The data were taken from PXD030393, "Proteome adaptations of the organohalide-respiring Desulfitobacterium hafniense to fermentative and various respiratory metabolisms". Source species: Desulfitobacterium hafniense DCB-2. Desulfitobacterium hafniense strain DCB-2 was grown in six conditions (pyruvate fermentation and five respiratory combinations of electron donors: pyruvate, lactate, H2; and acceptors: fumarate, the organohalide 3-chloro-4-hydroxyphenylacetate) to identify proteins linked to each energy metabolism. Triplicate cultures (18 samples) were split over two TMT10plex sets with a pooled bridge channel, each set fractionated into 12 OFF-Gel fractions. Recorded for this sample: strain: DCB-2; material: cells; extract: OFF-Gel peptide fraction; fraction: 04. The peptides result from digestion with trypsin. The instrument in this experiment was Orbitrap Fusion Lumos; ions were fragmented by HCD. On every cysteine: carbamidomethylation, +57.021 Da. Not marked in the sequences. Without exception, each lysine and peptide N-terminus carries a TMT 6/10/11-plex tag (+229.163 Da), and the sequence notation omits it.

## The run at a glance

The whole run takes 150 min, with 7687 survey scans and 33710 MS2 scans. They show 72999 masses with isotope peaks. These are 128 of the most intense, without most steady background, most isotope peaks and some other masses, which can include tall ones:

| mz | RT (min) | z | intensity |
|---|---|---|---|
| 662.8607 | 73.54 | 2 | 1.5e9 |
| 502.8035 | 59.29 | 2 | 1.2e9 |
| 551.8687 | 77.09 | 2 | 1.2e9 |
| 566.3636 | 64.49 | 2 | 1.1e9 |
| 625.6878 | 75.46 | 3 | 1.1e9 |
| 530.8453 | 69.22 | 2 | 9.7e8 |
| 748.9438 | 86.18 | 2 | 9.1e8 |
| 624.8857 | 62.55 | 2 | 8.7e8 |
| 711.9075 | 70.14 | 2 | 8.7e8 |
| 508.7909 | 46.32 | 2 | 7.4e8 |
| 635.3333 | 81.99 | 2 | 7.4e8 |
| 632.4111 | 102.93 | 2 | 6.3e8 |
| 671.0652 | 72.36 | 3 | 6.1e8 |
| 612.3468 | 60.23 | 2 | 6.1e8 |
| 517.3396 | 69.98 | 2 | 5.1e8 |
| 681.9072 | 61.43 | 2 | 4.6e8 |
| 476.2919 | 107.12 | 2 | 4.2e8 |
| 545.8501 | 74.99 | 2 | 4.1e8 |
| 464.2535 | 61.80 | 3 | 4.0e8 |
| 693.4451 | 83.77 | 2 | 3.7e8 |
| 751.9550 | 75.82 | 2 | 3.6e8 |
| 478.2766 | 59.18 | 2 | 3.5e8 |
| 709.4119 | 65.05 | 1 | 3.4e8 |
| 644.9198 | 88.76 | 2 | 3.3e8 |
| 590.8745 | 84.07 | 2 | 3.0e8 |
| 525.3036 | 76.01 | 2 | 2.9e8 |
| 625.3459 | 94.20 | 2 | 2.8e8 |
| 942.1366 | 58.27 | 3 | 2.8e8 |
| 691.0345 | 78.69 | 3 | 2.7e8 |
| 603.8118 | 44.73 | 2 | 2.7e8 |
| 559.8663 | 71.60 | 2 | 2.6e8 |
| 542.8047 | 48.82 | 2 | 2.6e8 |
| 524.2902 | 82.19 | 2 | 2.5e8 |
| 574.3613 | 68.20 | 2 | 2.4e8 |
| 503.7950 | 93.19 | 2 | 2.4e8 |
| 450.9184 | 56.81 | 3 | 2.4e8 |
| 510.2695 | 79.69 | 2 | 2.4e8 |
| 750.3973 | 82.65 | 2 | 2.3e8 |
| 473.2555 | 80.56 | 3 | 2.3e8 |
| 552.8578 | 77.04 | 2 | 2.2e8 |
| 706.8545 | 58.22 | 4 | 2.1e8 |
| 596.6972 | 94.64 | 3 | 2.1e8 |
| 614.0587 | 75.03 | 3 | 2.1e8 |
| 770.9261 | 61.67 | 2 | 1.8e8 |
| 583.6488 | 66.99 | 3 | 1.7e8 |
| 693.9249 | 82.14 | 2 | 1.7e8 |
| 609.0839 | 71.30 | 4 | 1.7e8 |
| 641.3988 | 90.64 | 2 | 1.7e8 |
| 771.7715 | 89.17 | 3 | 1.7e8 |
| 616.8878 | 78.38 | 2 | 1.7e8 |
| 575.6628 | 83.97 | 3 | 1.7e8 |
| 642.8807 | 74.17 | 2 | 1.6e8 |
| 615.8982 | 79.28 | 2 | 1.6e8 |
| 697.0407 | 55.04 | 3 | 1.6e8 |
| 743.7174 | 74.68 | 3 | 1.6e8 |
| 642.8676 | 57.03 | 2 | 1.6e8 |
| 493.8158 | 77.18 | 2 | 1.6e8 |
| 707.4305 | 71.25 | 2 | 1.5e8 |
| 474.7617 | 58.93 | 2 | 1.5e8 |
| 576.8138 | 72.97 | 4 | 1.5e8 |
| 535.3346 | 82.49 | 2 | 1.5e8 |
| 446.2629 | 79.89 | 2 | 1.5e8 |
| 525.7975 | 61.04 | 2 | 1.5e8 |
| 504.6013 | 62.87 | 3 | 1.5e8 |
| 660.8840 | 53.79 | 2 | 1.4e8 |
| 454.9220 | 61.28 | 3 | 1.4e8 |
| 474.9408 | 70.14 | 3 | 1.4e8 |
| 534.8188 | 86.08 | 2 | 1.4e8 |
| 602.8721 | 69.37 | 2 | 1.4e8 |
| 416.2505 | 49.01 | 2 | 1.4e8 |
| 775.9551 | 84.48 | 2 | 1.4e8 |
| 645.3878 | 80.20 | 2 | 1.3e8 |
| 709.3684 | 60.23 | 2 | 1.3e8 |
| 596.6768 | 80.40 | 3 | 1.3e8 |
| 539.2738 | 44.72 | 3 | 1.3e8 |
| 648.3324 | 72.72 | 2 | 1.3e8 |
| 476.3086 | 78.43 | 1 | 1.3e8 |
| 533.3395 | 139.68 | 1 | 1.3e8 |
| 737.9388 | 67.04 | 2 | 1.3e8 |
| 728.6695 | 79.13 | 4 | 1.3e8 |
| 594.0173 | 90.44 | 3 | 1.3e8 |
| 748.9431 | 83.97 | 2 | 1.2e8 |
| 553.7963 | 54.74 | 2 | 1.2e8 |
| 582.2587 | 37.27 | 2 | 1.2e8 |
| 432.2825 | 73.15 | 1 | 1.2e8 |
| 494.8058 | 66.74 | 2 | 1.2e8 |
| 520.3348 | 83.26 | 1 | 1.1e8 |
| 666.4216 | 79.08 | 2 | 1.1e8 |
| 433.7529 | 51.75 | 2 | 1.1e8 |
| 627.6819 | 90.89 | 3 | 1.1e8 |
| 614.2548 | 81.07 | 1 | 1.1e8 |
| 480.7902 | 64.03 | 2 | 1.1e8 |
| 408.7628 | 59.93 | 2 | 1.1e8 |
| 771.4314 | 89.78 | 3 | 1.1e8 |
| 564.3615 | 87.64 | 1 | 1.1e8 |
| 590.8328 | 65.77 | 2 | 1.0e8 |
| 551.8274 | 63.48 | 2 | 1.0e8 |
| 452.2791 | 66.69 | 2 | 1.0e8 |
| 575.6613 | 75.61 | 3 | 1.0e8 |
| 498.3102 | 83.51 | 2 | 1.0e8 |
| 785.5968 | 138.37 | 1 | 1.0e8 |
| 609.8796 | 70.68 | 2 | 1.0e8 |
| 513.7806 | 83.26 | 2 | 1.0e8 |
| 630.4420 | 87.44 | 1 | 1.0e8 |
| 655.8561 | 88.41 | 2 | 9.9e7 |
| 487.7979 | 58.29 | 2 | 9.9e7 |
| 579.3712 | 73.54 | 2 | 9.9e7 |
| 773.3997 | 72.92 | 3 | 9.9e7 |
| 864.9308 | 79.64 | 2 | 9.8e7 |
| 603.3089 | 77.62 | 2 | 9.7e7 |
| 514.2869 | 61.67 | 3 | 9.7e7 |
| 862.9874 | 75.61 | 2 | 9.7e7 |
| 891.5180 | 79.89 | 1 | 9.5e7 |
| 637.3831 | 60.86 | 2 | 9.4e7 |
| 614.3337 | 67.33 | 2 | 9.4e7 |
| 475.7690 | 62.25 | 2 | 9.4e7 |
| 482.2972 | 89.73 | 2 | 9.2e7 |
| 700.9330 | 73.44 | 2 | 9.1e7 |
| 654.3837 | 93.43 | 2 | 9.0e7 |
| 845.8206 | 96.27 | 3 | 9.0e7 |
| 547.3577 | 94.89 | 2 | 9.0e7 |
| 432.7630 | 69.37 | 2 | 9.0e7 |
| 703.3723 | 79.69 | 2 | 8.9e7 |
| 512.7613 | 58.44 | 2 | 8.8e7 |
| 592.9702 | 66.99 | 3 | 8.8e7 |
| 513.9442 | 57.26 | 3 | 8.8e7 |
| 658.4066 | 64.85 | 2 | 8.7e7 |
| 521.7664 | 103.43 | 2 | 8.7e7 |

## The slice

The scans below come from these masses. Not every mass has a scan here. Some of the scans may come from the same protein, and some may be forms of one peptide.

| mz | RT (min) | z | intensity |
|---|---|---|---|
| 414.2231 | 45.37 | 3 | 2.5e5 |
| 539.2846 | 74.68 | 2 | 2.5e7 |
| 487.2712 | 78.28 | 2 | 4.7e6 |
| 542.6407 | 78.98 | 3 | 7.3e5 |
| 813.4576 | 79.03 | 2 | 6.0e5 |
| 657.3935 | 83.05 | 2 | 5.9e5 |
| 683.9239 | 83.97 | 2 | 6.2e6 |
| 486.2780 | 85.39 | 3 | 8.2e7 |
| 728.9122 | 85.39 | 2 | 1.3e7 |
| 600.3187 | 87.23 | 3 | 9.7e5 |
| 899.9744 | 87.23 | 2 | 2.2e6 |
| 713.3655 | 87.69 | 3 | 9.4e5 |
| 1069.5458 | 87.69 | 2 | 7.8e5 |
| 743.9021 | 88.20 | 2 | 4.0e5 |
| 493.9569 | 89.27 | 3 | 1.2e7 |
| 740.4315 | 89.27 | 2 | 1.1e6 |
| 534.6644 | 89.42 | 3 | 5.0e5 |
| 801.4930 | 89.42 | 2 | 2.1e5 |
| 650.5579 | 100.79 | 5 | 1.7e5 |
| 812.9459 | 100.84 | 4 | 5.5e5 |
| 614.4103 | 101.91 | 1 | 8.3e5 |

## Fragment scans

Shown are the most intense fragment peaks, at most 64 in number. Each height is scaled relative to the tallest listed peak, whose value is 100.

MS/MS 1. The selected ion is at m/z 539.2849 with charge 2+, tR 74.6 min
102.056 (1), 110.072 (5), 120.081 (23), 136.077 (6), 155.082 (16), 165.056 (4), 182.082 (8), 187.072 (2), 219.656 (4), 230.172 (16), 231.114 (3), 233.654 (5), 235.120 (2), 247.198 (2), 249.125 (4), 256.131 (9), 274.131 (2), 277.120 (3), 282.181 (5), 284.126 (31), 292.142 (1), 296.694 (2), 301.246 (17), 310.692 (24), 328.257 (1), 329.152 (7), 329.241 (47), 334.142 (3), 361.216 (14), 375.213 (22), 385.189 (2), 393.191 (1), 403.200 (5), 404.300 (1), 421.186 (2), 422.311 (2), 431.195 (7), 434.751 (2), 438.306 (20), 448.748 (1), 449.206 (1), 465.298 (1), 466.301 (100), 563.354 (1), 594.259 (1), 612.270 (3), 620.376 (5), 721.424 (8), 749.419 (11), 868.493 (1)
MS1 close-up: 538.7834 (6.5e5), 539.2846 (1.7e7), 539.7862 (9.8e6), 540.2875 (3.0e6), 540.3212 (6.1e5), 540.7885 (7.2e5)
Peptide: VHPGEFY (98%)
Protein: Aspartate--tRNA(Asp/Asn) ligase (aspS, B8FQR6)
Explained peaks: 102.06 is imm E | 110.07 is imm H | 120.08 is imm F | 136.08 is imm Y | 155.08 is internal PG | 182.08 is y1 | 187.07 is internal GE | 230.17 is tag ion | 235.12 is internal HP | 249.13 is internal EF-CO | 277.12 is internal EF | 284.13 is internal PGE | 292.14 is internal HPG | 301.25 is a1 | 310.69 is b4(2+) | 329.15 is y2 | 329.24 is b1 | 334.14 is internal GEF | 375.21 is b5(2+) | 421.19 is internal HPGE | 431.20 is internal PGEF | 438.31 is a2 | 448.75 is b6(2+) | 466.30 is b2 | 563.35 is b3 | 594.26 is y5-H2O | 612.27 is y5 | 620.38 is b4 | 721.42 is a5 | 749.42 is b5

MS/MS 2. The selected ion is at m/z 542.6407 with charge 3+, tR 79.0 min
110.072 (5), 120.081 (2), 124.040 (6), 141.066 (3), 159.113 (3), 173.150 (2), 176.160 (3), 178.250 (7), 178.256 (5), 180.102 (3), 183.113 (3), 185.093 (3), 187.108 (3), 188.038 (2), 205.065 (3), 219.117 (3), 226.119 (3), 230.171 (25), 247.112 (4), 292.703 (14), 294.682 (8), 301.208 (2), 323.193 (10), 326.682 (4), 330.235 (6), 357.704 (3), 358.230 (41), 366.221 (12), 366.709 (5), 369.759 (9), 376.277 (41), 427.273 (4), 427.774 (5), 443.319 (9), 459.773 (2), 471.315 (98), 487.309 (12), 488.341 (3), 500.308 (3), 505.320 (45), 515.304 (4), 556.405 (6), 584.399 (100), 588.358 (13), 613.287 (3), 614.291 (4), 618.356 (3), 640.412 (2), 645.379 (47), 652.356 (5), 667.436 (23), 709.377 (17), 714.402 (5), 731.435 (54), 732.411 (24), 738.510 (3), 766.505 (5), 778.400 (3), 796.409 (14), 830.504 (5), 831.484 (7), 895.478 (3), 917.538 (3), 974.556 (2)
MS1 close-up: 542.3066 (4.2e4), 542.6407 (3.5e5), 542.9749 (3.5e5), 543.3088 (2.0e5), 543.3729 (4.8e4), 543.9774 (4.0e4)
Peptide: QLLM(ox)VSGM(ox)EK (99%)
Protein: Aspartate--tRNA(Asp/Asn) ligase (aspS, B8FQR6)
Explained peaks: 159.11 is internal VS-CO | 187.11 is internal VS | 205.07 is internal GM(ox) | 219.12 is internal M(ox)V-CO | 230.17 is tag ion | 247.11 is internal M(ox)V | 294.68 is y3-CH4SO(2+) | 326.68 is y3(2+) | 330.24 is a1 | 358.23 is b1 | 376.28 is y1 | 443.32 is a2 | 471.32 is b2 | 487.31 is y2-H2O | 505.32 is y2 | 556.41 is a3 | 584.40 is b3 | 588.36 is y3-CH4SO | 645.38 is y4-CH4SO | 652.36 is y3 | 667.44 is b4-CH4SO | 709.38 is y4 | 714.40 is b4-NH3 | 731.44 is b4 | 732.41 is y5-CH4SO | 766.51 is b5-CH4SO | 778.40 is y5-H2O | 796.41 is y5 | 830.50 is b5 | 831.48 is y6-CH4SO | 895.48 is y6 | 917.54 is b6 | 974.56 is b7

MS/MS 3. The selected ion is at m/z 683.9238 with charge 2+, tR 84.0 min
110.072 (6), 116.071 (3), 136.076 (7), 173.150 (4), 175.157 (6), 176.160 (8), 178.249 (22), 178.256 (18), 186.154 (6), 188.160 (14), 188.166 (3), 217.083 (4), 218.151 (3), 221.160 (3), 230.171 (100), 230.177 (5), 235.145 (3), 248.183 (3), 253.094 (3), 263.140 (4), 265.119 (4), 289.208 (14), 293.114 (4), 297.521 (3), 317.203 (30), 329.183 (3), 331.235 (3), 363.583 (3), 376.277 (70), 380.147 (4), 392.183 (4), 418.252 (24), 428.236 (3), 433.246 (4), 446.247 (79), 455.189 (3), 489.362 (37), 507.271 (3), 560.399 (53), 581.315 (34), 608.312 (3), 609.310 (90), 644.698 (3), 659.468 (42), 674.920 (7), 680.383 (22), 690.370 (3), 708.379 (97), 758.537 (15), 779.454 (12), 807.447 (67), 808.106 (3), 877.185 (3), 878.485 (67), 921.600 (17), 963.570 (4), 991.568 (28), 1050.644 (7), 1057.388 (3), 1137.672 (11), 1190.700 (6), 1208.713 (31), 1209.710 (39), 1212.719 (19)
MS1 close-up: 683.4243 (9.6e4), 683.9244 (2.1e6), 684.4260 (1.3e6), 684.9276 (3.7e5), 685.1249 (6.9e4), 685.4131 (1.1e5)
Peptide: SEYVVAIK (99%)
Protein: Aspartate--tRNA(Asp/Asn) ligase (aspS, B8FQR6)
Explained peaks: 136.08 is imm Y | 230.17 is tag ion | 235.15 is internal YV-CO | 263.14 is internal YV | 265.12 is internal EY-CO | 289.21 is a1 | 293.11 is internal EY | 317.20 is b1 | 376.28 is y1 | 392.18 is internal EYV | 418.25 is a2 | 428.24 is b2-H2O | 433.25 is internal YVVA | 446.25 is b2 | 489.36 is y2 | 560.40 is y3 | 581.32 is a3 | 609.31 is b3 | 659.47 is y4 | 674.92 is prec-H2O(2+) | 680.38 is a4 | 690.37 is b4-H2O | 708.38 is b4 | 758.54 is y5 | 779.45 is a5 | 807.45 is b5 | 878.49 is b6 | 921.60 is y6 | 963.57 is a7 | 991.57 is b7 | 1050.64 is y7

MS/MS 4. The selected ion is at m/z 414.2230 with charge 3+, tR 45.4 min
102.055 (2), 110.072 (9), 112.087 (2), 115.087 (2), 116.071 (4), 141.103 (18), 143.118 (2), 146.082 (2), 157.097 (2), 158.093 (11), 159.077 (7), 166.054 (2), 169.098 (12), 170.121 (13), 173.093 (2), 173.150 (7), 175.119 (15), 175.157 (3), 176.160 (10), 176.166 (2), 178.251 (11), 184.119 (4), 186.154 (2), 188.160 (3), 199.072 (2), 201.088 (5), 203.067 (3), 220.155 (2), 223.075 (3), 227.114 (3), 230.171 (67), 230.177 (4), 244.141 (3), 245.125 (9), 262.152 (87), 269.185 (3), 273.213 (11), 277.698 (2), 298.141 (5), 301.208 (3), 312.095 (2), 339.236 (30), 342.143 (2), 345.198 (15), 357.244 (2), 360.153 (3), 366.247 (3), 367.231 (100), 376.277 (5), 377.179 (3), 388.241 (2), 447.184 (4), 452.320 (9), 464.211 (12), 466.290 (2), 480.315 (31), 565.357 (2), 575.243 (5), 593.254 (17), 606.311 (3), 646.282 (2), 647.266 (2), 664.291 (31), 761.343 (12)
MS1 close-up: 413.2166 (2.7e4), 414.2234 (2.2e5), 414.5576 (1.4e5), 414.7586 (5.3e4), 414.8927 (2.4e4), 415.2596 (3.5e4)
Peptide: HIPAESDSR (99%)
Protein: Endonuclease MutS2 (mutS2, B8G0M9)
Explained peaks: 102.06 is imm E | 110.07 is imm H | 112.09 is imm R-NH3 | 141.10 is internal PA-CO | 158.09 is y1-NH3 | 169.10 is internal PA | 173.09 is internal AE-CO | 175.12 is y1 | 184.12 is b1(2+) | 201.09 is internal AE | 203.07 is internal SD | 230.17 is tag ion | 244.14 is y2-H2O | 245.13 is y2-NH3 | 262.15 is y2 | 298.14 is internal PAE | 339.24 is a1 | 360.15 is y3-NH3 | 367.23 is b1 | 377.18 is y3 | 447.18 is y4-NH3 | 452.32 is a2 | 464.21 is y4 | 480.32 is b2 | 575.24 is y5-H2O | 593.25 is y5 | 646.28 is y6-H2O | 647.27 is y6-NH3 | 664.29 is y6 | 761.34 is y7

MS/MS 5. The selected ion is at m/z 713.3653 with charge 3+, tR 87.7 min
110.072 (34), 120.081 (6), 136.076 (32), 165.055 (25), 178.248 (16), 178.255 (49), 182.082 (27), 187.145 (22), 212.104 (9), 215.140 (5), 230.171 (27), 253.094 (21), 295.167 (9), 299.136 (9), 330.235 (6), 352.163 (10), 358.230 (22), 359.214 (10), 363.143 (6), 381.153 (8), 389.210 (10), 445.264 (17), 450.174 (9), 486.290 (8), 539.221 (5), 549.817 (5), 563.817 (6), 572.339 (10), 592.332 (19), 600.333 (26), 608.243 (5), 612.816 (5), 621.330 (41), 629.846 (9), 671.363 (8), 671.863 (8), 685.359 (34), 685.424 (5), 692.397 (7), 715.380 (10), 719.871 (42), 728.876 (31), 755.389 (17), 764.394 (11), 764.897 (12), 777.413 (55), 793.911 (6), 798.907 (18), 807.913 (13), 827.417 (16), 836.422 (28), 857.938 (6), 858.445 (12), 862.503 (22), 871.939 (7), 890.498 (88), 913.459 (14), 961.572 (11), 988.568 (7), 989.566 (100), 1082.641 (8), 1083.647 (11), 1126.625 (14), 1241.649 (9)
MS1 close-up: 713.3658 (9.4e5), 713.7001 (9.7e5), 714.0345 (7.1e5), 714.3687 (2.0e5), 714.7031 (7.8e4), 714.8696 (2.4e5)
Peptide: QSFQGIVHDQSASGATLY (99%)
Protein: Endonuclease MutS2 (mutS2, B8G0M9)
Explained peaks: 110.07 is imm H | 120.08 is imm F | 136.08 is imm Y | 182.08 is y1 | 187.15 is internal TL-CO | 215.14 is internal TL | 230.17 is tag ion | 253.09 is internal HD | 295.17 is y2 | 330.24 is a1 | 352.16 is internal VHD | 358.23 is b1 | 381.15 is internal HDQ | 445.26 is b2 | 563.82 is b8(2+) | 592.33 is b3 | 612.82 is b9-NH3(2+) | 621.33 is b9(2+) | 685.36 is b10(2+) | 719.87 is b11-H2O(2+) | 728.88 is b11(2+) | 755.39 is b12-H2O(2+) | 764.39 is b12(2+) | 764.90 is b12(2+)+i | 777.41 is b5 | 798.91 is b13-H2O(2+) | 807.91 is b13(2+) | 827.42 is b14-H2O(2+) | 836.42 is b14(2+) | 862.50 is a6 | 871.94 is b15(2+) | 890.50 is b6 | 913.46 is b16-H2O(2+) | 961.57 is a7 | 989.57 is b7 | 1126.63 is b8 | 1241.65 is b9

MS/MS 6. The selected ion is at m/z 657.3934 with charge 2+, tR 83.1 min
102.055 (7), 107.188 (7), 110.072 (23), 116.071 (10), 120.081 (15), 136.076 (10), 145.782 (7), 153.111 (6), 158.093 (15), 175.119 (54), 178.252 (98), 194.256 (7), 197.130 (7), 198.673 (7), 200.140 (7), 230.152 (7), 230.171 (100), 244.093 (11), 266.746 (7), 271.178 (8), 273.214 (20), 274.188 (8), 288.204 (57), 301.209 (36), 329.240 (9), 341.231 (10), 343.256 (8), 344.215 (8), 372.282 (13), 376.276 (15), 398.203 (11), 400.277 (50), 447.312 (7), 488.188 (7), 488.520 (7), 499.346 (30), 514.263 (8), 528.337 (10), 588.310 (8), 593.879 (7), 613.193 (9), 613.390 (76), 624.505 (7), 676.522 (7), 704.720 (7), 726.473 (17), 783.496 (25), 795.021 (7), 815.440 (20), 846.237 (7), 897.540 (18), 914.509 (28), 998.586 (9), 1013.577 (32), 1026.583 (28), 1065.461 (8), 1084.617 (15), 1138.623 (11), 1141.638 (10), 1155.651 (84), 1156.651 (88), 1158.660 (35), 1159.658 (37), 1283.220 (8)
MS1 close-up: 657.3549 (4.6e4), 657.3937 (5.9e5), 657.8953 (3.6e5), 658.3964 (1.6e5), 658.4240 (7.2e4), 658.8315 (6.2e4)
Peptide: AVVNLGNELR (99%)
Protein: Endonuclease MutS2 (mutS2, B8G0M9)
Explained peaks: 102.06 is imm E | 158.09 is y1-NH3 | 175.12 is y1 | 230.17 is tag ion | 244.09 is internal NE | 271.18 is y2-NH3 | 273.21 is a1 | 288.20 is y2 | 301.21 is b1 | 372.28 is a2 | 400.28 is b2 | 499.35 is b3 | 514.26 is y4-NH3 | 588.31 is y5 | 613.39 is b4 | 726.47 is b5 | 783.50 is b6 | 815.44 is y7 | 897.54 is b7 | 914.51 is y8 | 998.59 is a8 | 1013.58 is y9 | 1026.58 is b8

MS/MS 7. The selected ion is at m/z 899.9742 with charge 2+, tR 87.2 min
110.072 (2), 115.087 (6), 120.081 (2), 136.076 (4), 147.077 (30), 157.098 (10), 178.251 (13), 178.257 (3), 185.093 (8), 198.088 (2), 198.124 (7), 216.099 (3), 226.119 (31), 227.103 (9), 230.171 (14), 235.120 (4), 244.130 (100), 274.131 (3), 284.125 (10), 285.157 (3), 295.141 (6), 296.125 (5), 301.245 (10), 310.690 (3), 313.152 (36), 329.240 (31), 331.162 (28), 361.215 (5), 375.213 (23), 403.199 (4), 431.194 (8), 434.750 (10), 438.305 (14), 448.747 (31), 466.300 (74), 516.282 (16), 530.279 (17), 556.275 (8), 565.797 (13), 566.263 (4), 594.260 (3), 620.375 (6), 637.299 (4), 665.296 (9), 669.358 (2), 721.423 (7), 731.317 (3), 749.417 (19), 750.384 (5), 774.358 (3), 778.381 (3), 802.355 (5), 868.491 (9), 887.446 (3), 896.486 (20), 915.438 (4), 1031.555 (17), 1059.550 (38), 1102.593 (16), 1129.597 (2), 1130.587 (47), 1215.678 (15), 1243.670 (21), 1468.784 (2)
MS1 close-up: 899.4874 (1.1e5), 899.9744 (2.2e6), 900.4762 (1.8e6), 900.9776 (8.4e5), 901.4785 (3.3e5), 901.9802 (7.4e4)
Relative to scan 1, this peptide measures about 721.38 Da heavier. The peaks in common include that scan's b1, b2, b4 and b5.
Peptide: VHPGEFYALPQSPQ (99%)
Protein: Aspartate--tRNA(Asp/Asn) ligase (aspS, B8FQR6)
Explained peaks: 110.07 is imm H | 120.08 is imm F | 136.08 is imm Y | 147.08 is y1 | 157.10 is internal SP-CO | 185.09 is internal SP | 198.09 is internal QS-H2O | 216.10 is internal QS | 226.12 is y2-H2O | 227.10 is y2-NH3 | 230.17 is tag ion | 235.12 is internal HP | 244.13 is y2 | 284.13 is internal PGE | 301.25 is a1 | 313.15 is y3-H2O | 329.24 is b1 | 331.16 is y3 | 431.19 is internal PGEF | 438.31 is a2 | 466.30 is b2 | 530.28 is b7(2+) | 556.28 is y5 | 565.80 is b8(2+) | 594.26 is internal PGEFY | 620.38 is b4 | 665.30 is internal PGEFYA | 669.36 is y6 | 721.42 is a5 | 749.42 is b5 | 868.49 is a6 | 896.49 is b6 | 1031.56 is a7 | 1059.55 is b7 | 1102.59 is a8 | 1130.59 is b8 | 1215.68 is a9 | 1243.67 is b9 | 1468.78 is b11

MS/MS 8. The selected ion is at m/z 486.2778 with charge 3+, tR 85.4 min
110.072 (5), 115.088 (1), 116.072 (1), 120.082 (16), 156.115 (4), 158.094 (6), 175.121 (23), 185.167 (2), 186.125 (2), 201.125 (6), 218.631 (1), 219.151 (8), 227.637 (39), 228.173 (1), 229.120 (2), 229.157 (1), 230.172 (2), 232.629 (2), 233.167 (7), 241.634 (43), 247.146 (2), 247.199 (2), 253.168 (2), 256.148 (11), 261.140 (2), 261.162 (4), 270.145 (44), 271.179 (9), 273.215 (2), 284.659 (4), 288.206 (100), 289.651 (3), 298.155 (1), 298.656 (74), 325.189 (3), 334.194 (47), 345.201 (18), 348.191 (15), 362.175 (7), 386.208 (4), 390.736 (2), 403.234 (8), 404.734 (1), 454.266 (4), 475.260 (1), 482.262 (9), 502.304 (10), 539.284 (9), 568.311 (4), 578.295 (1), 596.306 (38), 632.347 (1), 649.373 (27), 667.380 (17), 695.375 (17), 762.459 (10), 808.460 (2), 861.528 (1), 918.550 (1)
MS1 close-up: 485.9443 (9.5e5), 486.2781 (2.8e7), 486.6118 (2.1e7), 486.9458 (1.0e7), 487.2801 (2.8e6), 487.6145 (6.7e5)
Peptide: DHGGVIFVDLR (99%)
Protein: Aspartate--tRNA(Asp/Asn) ligase (aspS, B8FQR6)
Explained peaks: 110.07 is imm H | 120.08 is imm F | 158.09 is y1-NH3 | 175.12 is y1 | 201.13 is internal DL-CO | 219.15 is internal FV-CO | 229.12 is internal DL | 230.17 is tag ion | 232.63 is b2-H2O(2+) | 233.17 is internal IF-CO | 241.63 is b2(2+) | 247.15 is internal FV | 261.14 is b3-H2O(2+) | 261.16 is internal IF | 270.15 is b3(2+) | 271.18 is y2-NH3 | 288.21 is y2 | 289.65 is b4-H2O(2+) | 298.66 is b4(2+) | 325.19 is y5(2+) | 345.20 is b1 | 348.19 is b5(2+) | 362.18 is internal FVD | 386.21 is y3-NH3 | 403.23 is y3 | 404.73 is b6(2+) | 454.27 is a2 | 475.26 is internal IFVD | 482.26 is b2 | 502.30 is y4 | 539.28 is b3 | 568.31 is a4 | 578.30 is b4-H2O | 596.31 is b4 | 632.35 is y5-NH3 | 649.37 is y5 | 667.38 is a5 | 695.38 is b5 | 762.46 is y6 | 808.46 is b6 | 861.53 is y7 | 918.55 is y8

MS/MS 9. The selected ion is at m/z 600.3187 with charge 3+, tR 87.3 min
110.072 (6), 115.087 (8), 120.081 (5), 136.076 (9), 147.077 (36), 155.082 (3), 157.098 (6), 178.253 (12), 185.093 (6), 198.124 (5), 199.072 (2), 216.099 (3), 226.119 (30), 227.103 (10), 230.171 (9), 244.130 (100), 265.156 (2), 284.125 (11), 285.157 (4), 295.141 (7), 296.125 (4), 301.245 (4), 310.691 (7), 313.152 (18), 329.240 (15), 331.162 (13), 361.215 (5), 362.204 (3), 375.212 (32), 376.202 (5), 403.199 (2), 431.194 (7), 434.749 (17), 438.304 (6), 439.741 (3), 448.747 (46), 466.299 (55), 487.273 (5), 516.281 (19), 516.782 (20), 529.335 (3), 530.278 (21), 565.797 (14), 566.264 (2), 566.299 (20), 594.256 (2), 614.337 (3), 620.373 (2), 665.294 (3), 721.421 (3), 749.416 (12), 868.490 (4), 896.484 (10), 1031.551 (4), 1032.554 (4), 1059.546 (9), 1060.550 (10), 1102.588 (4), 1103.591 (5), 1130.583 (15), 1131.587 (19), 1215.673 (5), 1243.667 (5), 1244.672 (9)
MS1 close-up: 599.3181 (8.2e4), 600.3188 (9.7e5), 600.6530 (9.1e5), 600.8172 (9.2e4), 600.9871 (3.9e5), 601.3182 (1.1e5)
Same neutral mass as scan 7, at another charge and at about the same time. Recurring here: that scan's b7, b7(2+), b8, b8(2+), b9, y1, y2 and y3.
Peptide: VHPGEFYALPQSPQ (99%)
Protein: Aspartate--tRNA(Asp/Asn) ligase (aspS, B8FQR6)
Explained peaks: 110.07 is imm H | 120.08 is imm F | 136.08 is imm Y | 147.08 is y1 | 155.08 is internal PG | 157.10 is internal SP-CO | 185.09 is internal SP | 216.10 is internal QS | 226.12 is y2-H2O | 227.10 is y2-NH3 | 230.17 is tag ion | 244.13 is y2 | 284.13 is internal PGE | 301.25 is a1 | 310.69 is b4(2+) | 313.15 is y3-H2O | 329.24 is b1 | 331.16 is y3 | 375.21 is b5(2+) | 431.19 is internal PGEF | 438.30 is a2 | 439.74 is b6-H2O(2+) | 448.75 is b6(2+) | 466.30 is b2 | 530.28 is b7(2+) | 565.80 is b8(2+) | 594.26 is internal PGEFY | 620.37 is b4 | 665.29 is internal PGEFYA | 721.42 is a5 | 749.42 is b5 | 868.49 is a6 | 896.48 is b6 | 1031.55 is a7 | 1032.55 is a7+i | 1059.55 is b7 | 1060.55 is b7+i | 1102.59 is a8 | 1103.59 is a8+i | 1130.58 is b8 | 1131.59 is b8+i | 1215.67 is a9 | 1243.67 is b9

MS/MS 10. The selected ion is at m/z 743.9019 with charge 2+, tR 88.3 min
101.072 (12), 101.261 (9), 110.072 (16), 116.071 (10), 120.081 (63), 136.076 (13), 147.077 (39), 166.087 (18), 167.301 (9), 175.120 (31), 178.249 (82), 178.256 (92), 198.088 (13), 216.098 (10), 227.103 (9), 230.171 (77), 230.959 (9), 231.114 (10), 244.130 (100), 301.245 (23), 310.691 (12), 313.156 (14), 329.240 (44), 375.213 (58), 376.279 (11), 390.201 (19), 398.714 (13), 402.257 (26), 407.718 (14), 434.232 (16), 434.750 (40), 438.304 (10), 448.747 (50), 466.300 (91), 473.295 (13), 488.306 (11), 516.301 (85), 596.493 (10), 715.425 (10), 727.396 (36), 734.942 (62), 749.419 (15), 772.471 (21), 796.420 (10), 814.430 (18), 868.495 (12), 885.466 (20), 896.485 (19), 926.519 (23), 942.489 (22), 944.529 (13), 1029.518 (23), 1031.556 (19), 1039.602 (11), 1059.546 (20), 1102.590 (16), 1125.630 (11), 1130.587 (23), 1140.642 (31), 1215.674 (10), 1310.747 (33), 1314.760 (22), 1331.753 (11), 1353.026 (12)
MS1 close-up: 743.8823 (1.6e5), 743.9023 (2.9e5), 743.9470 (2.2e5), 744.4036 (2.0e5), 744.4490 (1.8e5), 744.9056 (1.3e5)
Compared with scan 7, this peptide measures about 312.14 Da lighter. The peaks in common include that scan's b1, b2, b5, b6, b7, b8, y1 and y2.
Peptide: VHPGEFYALPQ (99%)
Protein: Aspartate--tRNA(Asp/Asn) ligase (aspS, B8FQR6)
Explained peaks: 101.07 is imm Q | 110.07 is imm H | 120.08 is imm F | 136.08 is imm Y | 147.08 is y1 | 227.10 is y2-NH3 | 230.17 is tag ion | 244.13 is y2 | 301.25 is a1 | 329.24 is b1 | 375.21 is b5(2+) | 438.30 is a2 | 448.75 is b6(2+) | 466.30 is b2 | 749.42 is b5 | 868.50 is a6 | 896.49 is b6 | 1031.56 is a7 | 1059.55 is b7 | 1102.59 is a8 | 1130.59 is b8

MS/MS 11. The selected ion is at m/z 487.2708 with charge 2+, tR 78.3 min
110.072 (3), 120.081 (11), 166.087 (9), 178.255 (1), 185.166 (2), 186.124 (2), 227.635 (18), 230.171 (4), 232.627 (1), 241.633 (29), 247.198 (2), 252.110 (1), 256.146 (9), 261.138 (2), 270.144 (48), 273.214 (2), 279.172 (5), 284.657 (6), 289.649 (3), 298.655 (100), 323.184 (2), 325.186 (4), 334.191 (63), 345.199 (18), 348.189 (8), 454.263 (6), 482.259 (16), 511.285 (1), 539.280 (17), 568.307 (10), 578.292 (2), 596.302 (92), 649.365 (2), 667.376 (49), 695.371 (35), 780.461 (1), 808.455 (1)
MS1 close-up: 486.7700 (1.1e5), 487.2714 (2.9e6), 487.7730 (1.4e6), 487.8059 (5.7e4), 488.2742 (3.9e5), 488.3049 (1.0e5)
Against scan 8, the neutral mass is about 483.28 Da lighter. Recurring here: that scan's b1, b2, b3, b4, b4(2+), b5, b5(2+) and b6. Shifted by that mass: scan 8's y5 to 166.09 (y1 here), y6 to 279.17 (y2 here).
Peptide: DHGGVIF (99%)
Protein: Aspartate--tRNA(Asp/Asn) ligase (aspS, B8FQR6)
Explained peaks: 110.07 is imm H | 120.08 is imm F | 166.09 is y1 | 230.17 is tag ion | 252.11 is internal HGG | 279.17 is y2 | 289.65 is b4-H2O(2+) | 298.66 is b4(2+) | 345.20 is b1 | 348.19 is b5(2+) | 454.26 is a2 | 482.26 is b2 | 511.29 is a3 | 539.28 is b3 | 568.31 is a4 | 578.29 is b4-H2O | 596.30 is b4 | 667.38 is a5 | 695.37 is b5 | 780.46 is a6 | 808.46 is b6

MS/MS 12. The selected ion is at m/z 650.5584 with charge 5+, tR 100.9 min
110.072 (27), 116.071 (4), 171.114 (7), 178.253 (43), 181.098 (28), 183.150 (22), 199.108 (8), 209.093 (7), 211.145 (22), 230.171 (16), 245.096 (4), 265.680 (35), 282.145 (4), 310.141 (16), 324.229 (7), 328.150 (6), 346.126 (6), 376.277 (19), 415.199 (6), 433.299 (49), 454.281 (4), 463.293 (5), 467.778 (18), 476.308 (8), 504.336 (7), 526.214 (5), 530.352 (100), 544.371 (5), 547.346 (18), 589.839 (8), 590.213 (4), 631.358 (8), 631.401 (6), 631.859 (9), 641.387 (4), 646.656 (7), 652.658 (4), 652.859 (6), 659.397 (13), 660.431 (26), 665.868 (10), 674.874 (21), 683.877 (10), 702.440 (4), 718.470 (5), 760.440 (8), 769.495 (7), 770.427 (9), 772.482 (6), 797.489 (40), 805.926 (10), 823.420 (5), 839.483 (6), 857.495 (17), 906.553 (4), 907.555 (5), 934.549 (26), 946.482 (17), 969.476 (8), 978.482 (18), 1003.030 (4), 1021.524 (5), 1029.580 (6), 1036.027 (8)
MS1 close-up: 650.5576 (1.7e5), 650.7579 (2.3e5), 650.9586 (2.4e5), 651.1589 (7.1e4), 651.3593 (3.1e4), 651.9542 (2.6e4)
Peptide: FVAIHHPFTSPM(ox)TEDLPLLPTEPGK (99%)
Protein: Aspartate--tRNA(Asp/Asn) ligase (aspS, B8FQR6)
Explained peaks: 110.07 is imm H | 171.11 is internal VA | 181.10 is internal PT-H2O | 183.15 is internal LP-CO | 199.11 is internal PT | 211.15 is internal LP | 230.17 is tag ion | 245.10 is internal PM(ox) | 265.68 is y3(2+) | 310.14 is internal PTE-H2O | 324.23 is internal LPL | 328.15 is internal PTE | 346.13 is internal TED | 376.28 is y1 | 433.30 is y2 | 467.78 is b6(2+) | 476.31 is b2 | 530.35 is y3 | 547.35 is b3 | 589.84 is b8(2+) | 590.21 is internal PM(ox)TED | 631.36 is b9-H2O(2+) | 631.86 is b9-H2O(2+)+i | 641.39 is y4-H2O | 652.66 is b15(3+) | 659.40 is y4 | 660.43 is b4 | 674.87 is b10-H2O(2+) | 683.88 is b10(2+) | 760.44 is y5 | 769.50 is a5 | 797.49 is b5 | 805.93 is b12(2+) | 839.48 is y6-H2O | 857.50 is y6 | 906.55 is a6 | 907.56 is a6+i | 934.55 is b6 | 969.48 is b15-H2O(2+) | 978.48 is b15(2+)

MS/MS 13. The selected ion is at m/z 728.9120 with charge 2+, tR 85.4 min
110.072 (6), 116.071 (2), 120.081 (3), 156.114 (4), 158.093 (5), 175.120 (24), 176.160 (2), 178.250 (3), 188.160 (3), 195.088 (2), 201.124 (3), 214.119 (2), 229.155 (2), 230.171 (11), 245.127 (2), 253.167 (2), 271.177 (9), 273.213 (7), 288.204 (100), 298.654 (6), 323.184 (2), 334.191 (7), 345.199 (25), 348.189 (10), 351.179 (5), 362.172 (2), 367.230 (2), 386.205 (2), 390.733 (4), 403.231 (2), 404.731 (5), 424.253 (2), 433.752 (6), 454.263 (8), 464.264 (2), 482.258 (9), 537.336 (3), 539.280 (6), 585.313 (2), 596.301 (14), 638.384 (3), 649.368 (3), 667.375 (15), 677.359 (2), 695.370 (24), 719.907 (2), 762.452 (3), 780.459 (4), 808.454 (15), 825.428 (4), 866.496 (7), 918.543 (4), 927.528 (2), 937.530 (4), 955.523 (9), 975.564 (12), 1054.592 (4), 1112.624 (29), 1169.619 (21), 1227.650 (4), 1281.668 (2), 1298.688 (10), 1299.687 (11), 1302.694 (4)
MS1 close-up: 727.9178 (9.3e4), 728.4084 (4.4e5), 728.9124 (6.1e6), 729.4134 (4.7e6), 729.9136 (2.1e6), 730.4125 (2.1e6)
The same neutral mass as scan 8, at another charge and at about the same time. Shared peaks include that scan's b6, b6(2+), y1, y2, y3, y5, y6 and y8.
Peptide: DHGGVIFVDLR (99%)
Protein: Aspartate--tRNA(Asp/Asn) ligase (aspS, B8FQR6)
Explained peaks: 110.07 is imm H | 120.08 is imm F | 158.09 is y1-NH3 | 175.12 is y1 | 195.09 is internal HG | 214.12 is internal GGV | 230.17 is tag ion | 271.18 is y2-NH3 | 288.20 is y2 | 345.20 is b1 | 348.19 is b5(2+) | 351.18 is internal HGGV | 362.17 is internal FVD | 386.21 is y3-NH3 | 403.23 is y3 | 404.73 is b6(2+) | 454.26 is a2 | 482.26 is b2 | 539.28 is b3 | 585.31 is b9(2+) | 596.30 is b4 | 649.37 is y5 | 667.38 is a5 | 677.36 is b5-H2O | 695.37 is b5 | 719.91 is prec-H2O(2+) | 762.45 is y6 | 780.46 is a6 | 808.45 is b6 | 918.54 is y8 | 927.53 is a7 | 955.52 is b7 | 975.56 is y9 | 1054.59 is b8 | 1112.62 is y10 | 1169.62 is b9

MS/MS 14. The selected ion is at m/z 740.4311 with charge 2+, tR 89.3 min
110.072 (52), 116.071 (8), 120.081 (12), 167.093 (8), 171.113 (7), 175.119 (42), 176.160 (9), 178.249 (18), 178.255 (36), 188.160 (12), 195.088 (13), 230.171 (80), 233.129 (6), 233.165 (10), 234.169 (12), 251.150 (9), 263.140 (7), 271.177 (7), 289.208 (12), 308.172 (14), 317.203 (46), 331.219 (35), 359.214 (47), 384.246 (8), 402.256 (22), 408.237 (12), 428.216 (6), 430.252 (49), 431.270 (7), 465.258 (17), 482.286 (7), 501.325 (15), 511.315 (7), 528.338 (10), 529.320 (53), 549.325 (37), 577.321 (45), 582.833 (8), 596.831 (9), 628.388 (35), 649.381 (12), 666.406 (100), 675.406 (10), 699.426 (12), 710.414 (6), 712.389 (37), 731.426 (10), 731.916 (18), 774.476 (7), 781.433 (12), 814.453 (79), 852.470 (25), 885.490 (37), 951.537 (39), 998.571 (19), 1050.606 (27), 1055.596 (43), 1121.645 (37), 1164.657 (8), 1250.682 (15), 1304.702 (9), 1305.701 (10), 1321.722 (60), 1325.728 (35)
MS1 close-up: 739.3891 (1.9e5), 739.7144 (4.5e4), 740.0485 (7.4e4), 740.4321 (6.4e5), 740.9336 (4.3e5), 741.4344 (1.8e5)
Peptide: EAVVADALGHLR (99%)
Protein: Aspartate--tRNA(Asp/Asn) ligase (aspS, B8FQR6)
Explained peaks: 110.07 is imm H | 167.09 is internal GH-CO | 171.11 is internal AV | 175.12 is y1 | 195.09 is internal GH | 230.17 is tag ion | 251.15 is internal HL | 271.18 is y2-NH3 | 308.17 is internal LGH | 331.22 is a1 | 359.21 is b1 | 402.26 is a2 | 408.24 is y3-NH3 | 430.25 is b2 | 465.26 is y4-NH3 | 482.29 is y4 | 501.33 is a3 | 529.32 is b3 | 596.83 is b10(2+) | 628.39 is b4 | 649.38 is y6-NH3 | 666.41 is y6 | 699.43 is b5 | 731.43 is prec-H2O(2+) | 731.92 is prec-NH3(2+) | 781.43 is y7 | 814.45 is b6 | 852.47 is y8 | 885.49 is b7 | 951.54 is y9 | 998.57 is b8 | 1050.61 is y10 | 1055.60 is b9 | 1121.65 is y11

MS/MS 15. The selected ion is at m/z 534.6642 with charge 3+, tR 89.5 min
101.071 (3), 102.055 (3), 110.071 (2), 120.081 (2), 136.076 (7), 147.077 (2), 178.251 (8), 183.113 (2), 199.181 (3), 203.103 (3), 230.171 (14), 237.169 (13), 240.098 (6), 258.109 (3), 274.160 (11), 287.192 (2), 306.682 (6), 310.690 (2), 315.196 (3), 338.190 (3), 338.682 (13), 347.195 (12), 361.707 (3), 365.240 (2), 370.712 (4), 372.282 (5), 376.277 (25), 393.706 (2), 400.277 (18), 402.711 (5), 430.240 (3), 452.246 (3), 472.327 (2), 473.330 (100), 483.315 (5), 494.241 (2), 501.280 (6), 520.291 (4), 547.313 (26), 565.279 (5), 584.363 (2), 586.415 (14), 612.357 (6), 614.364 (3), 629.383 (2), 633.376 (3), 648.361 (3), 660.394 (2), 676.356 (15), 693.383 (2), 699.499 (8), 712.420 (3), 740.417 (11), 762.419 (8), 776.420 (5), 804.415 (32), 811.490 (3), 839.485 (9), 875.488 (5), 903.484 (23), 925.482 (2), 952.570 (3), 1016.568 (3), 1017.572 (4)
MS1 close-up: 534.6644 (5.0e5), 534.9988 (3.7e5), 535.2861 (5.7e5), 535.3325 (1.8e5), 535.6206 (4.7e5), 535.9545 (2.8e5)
Peptide: GIM(ox)EQVILPK (99%)
Protein: Endonuclease MutS2 (mutS2, B8G0M9)
Explained peaks: 101.07 is imm Q | 102.06 is imm E | 230.17 is tag ion | 237.17 is y2(2+) | 240.10 is internal EQ-H2O | 258.11 is internal EQ | 287.19 is b1 | 372.28 is a2 | 376.28 is y1 | 400.28 is b2 | 473.33 is y2 | 483.32 is b3-CH4SO | 547.31 is b3 | 586.42 is y3 | 612.36 is b4-CH4SO | 648.36 is a4 | 676.36 is b4 | 699.50 is y4 | 740.42 is b5-CH4SO | 776.42 is a5 | 804.42 is b5 | 839.49 is b6-CH4SO | 875.49 is a6 | 903.48 is b6 | 952.57 is b7-CH4SO | 1016.57 is b7 | 1017.57 is b7+i

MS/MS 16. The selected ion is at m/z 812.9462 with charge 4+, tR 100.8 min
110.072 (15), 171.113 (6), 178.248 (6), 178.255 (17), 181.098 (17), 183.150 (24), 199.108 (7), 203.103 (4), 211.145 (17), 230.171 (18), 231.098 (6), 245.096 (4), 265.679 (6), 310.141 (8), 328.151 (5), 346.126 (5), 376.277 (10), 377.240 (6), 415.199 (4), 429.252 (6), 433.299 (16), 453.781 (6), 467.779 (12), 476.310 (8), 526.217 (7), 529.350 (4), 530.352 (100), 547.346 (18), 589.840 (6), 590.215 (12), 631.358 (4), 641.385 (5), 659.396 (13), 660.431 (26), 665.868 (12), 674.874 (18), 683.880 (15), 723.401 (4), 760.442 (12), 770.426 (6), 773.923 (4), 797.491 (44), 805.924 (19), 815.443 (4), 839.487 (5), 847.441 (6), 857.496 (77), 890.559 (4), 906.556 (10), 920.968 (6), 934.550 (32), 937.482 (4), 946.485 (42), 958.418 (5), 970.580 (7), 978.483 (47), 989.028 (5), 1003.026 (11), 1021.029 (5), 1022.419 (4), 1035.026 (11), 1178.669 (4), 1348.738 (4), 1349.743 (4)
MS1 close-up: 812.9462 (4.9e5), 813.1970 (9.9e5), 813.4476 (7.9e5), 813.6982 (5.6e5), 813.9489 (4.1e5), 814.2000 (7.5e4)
The same neutral mass as scan 12, at another charge and at about the same time. The peaks in common include scan 12's b15(2+), y1, y2, y3, y3(2+), y4, y5 and y6.
Peptide: FVAIHHPFTSPM(ox)TEDLPLLPTEPGK (99%)
Protein: Aspartate--tRNA(Asp/Asn) ligase (aspS, B8FQR6)
Explained peaks: 110.07 is imm H | 171.11 is internal VA | 181.10 is internal PT-H2O | 183.15 is internal LP-CO | 199.11 is internal PT | 203.10 is internal TE-CO | 211.15 is internal LP | 230.17 is tag ion | 231.10 is internal TE | 245.10 is internal PM(ox) | 265.68 is y3(2+) | 310.14 is internal PTE-H2O | 328.15 is internal PTE | 346.13 is internal TED | 376.28 is y1 | 377.24 is b1 | 429.25 is y6(2+) | 433.30 is y2 | 467.78 is b6(2+) | 476.31 is b2 | 530.35 is y3 | 547.35 is b3 | 589.84 is b8(2+) | 590.22 is internal PM(ox)TED | 631.36 is b9-H2O(2+) | 641.39 is y4-H2O | 659.40 is y4 | 660.43 is b4 | 674.87 is b10-H2O(2+) | 683.88 is b10(2+) | 723.40 is b11-H2O(2+) | 760.44 is y5 | 797.49 is b5 | 805.92 is b12(2+) | 839.49 is y6-H2O | 847.44 is b13-H2O(2+) | 857.50 is y6 | 906.56 is a6 | 920.97 is b14(2+) | 934.55 is b6 | 970.58 is y7 | 978.48 is b15(2+) | 1035.03 is b16(2+) | 1178.67 is b8 | 1348.74 is b10-H2O | 1349.74 is b10-H2O+i

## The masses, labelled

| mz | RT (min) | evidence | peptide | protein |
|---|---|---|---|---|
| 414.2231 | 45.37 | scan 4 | HIPAESDSR | mutS2 |
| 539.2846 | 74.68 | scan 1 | VHPGEFY | aspS |
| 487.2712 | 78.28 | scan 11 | DHGGVIF | aspS |
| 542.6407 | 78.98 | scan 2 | QLLM(ox)VSGM(ox)EK | aspS |
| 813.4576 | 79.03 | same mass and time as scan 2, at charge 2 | QLLM(ox)VSGM(ox)EK | aspS |
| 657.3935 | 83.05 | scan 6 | AVVNLGNELR | mutS2 |
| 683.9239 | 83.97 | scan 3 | SEYVVAIK | aspS |
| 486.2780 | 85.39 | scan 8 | DHGGVIFVDLR | aspS |
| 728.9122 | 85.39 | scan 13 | DHGGVIFVDLR | aspS |
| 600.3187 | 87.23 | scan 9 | VHPGEFYALPQSPQ | aspS |
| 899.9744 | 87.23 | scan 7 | VHPGEFYALPQSPQ | aspS |
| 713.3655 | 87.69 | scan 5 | QSFQGIVHDQSASGATLY | mutS2 |
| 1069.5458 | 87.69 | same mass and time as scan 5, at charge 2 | QSFQGIVHDQSASGATLY | mutS2 |
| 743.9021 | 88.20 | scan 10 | VHPGEFYALPQ | aspS |
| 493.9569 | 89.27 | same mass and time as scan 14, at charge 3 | EAVVADALGHLR | aspS |
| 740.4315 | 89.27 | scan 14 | EAVVADALGHLR | aspS |
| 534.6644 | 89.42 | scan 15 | GIM(ox)EQVILPK | mutS2 |
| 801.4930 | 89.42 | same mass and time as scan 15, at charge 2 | GIM(ox)EQVILPK | mutS2 |
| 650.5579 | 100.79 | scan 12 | FVAIHHPFTSPM(ox)TEDLPLLPTEPGK | aspS |
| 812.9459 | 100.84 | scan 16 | FVAIHHPFTSPM(ox)TEDLPLLPTEPGK | aspS |
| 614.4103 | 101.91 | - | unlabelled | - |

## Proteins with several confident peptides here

- Scans 1, 2, 3, 7, 8, 9, 10, 11, 12, 13, 14 and 16: 9 peptides of Aspartate--tRNA(Asp/Asn) ligase (aspS, B8FQR6). These scans cover residues 33-43, 68-75, 187-200, 204-213, 399-410 and 445-469 of its 592 residues.
- Scans 4, 5, 6 and 15: 4 peptides of Endonuclease MutS2 (mutS2, B8G0M9). These scans cover residues 120-129, 206-223, 228-237 and 358-366 of its 789 residues.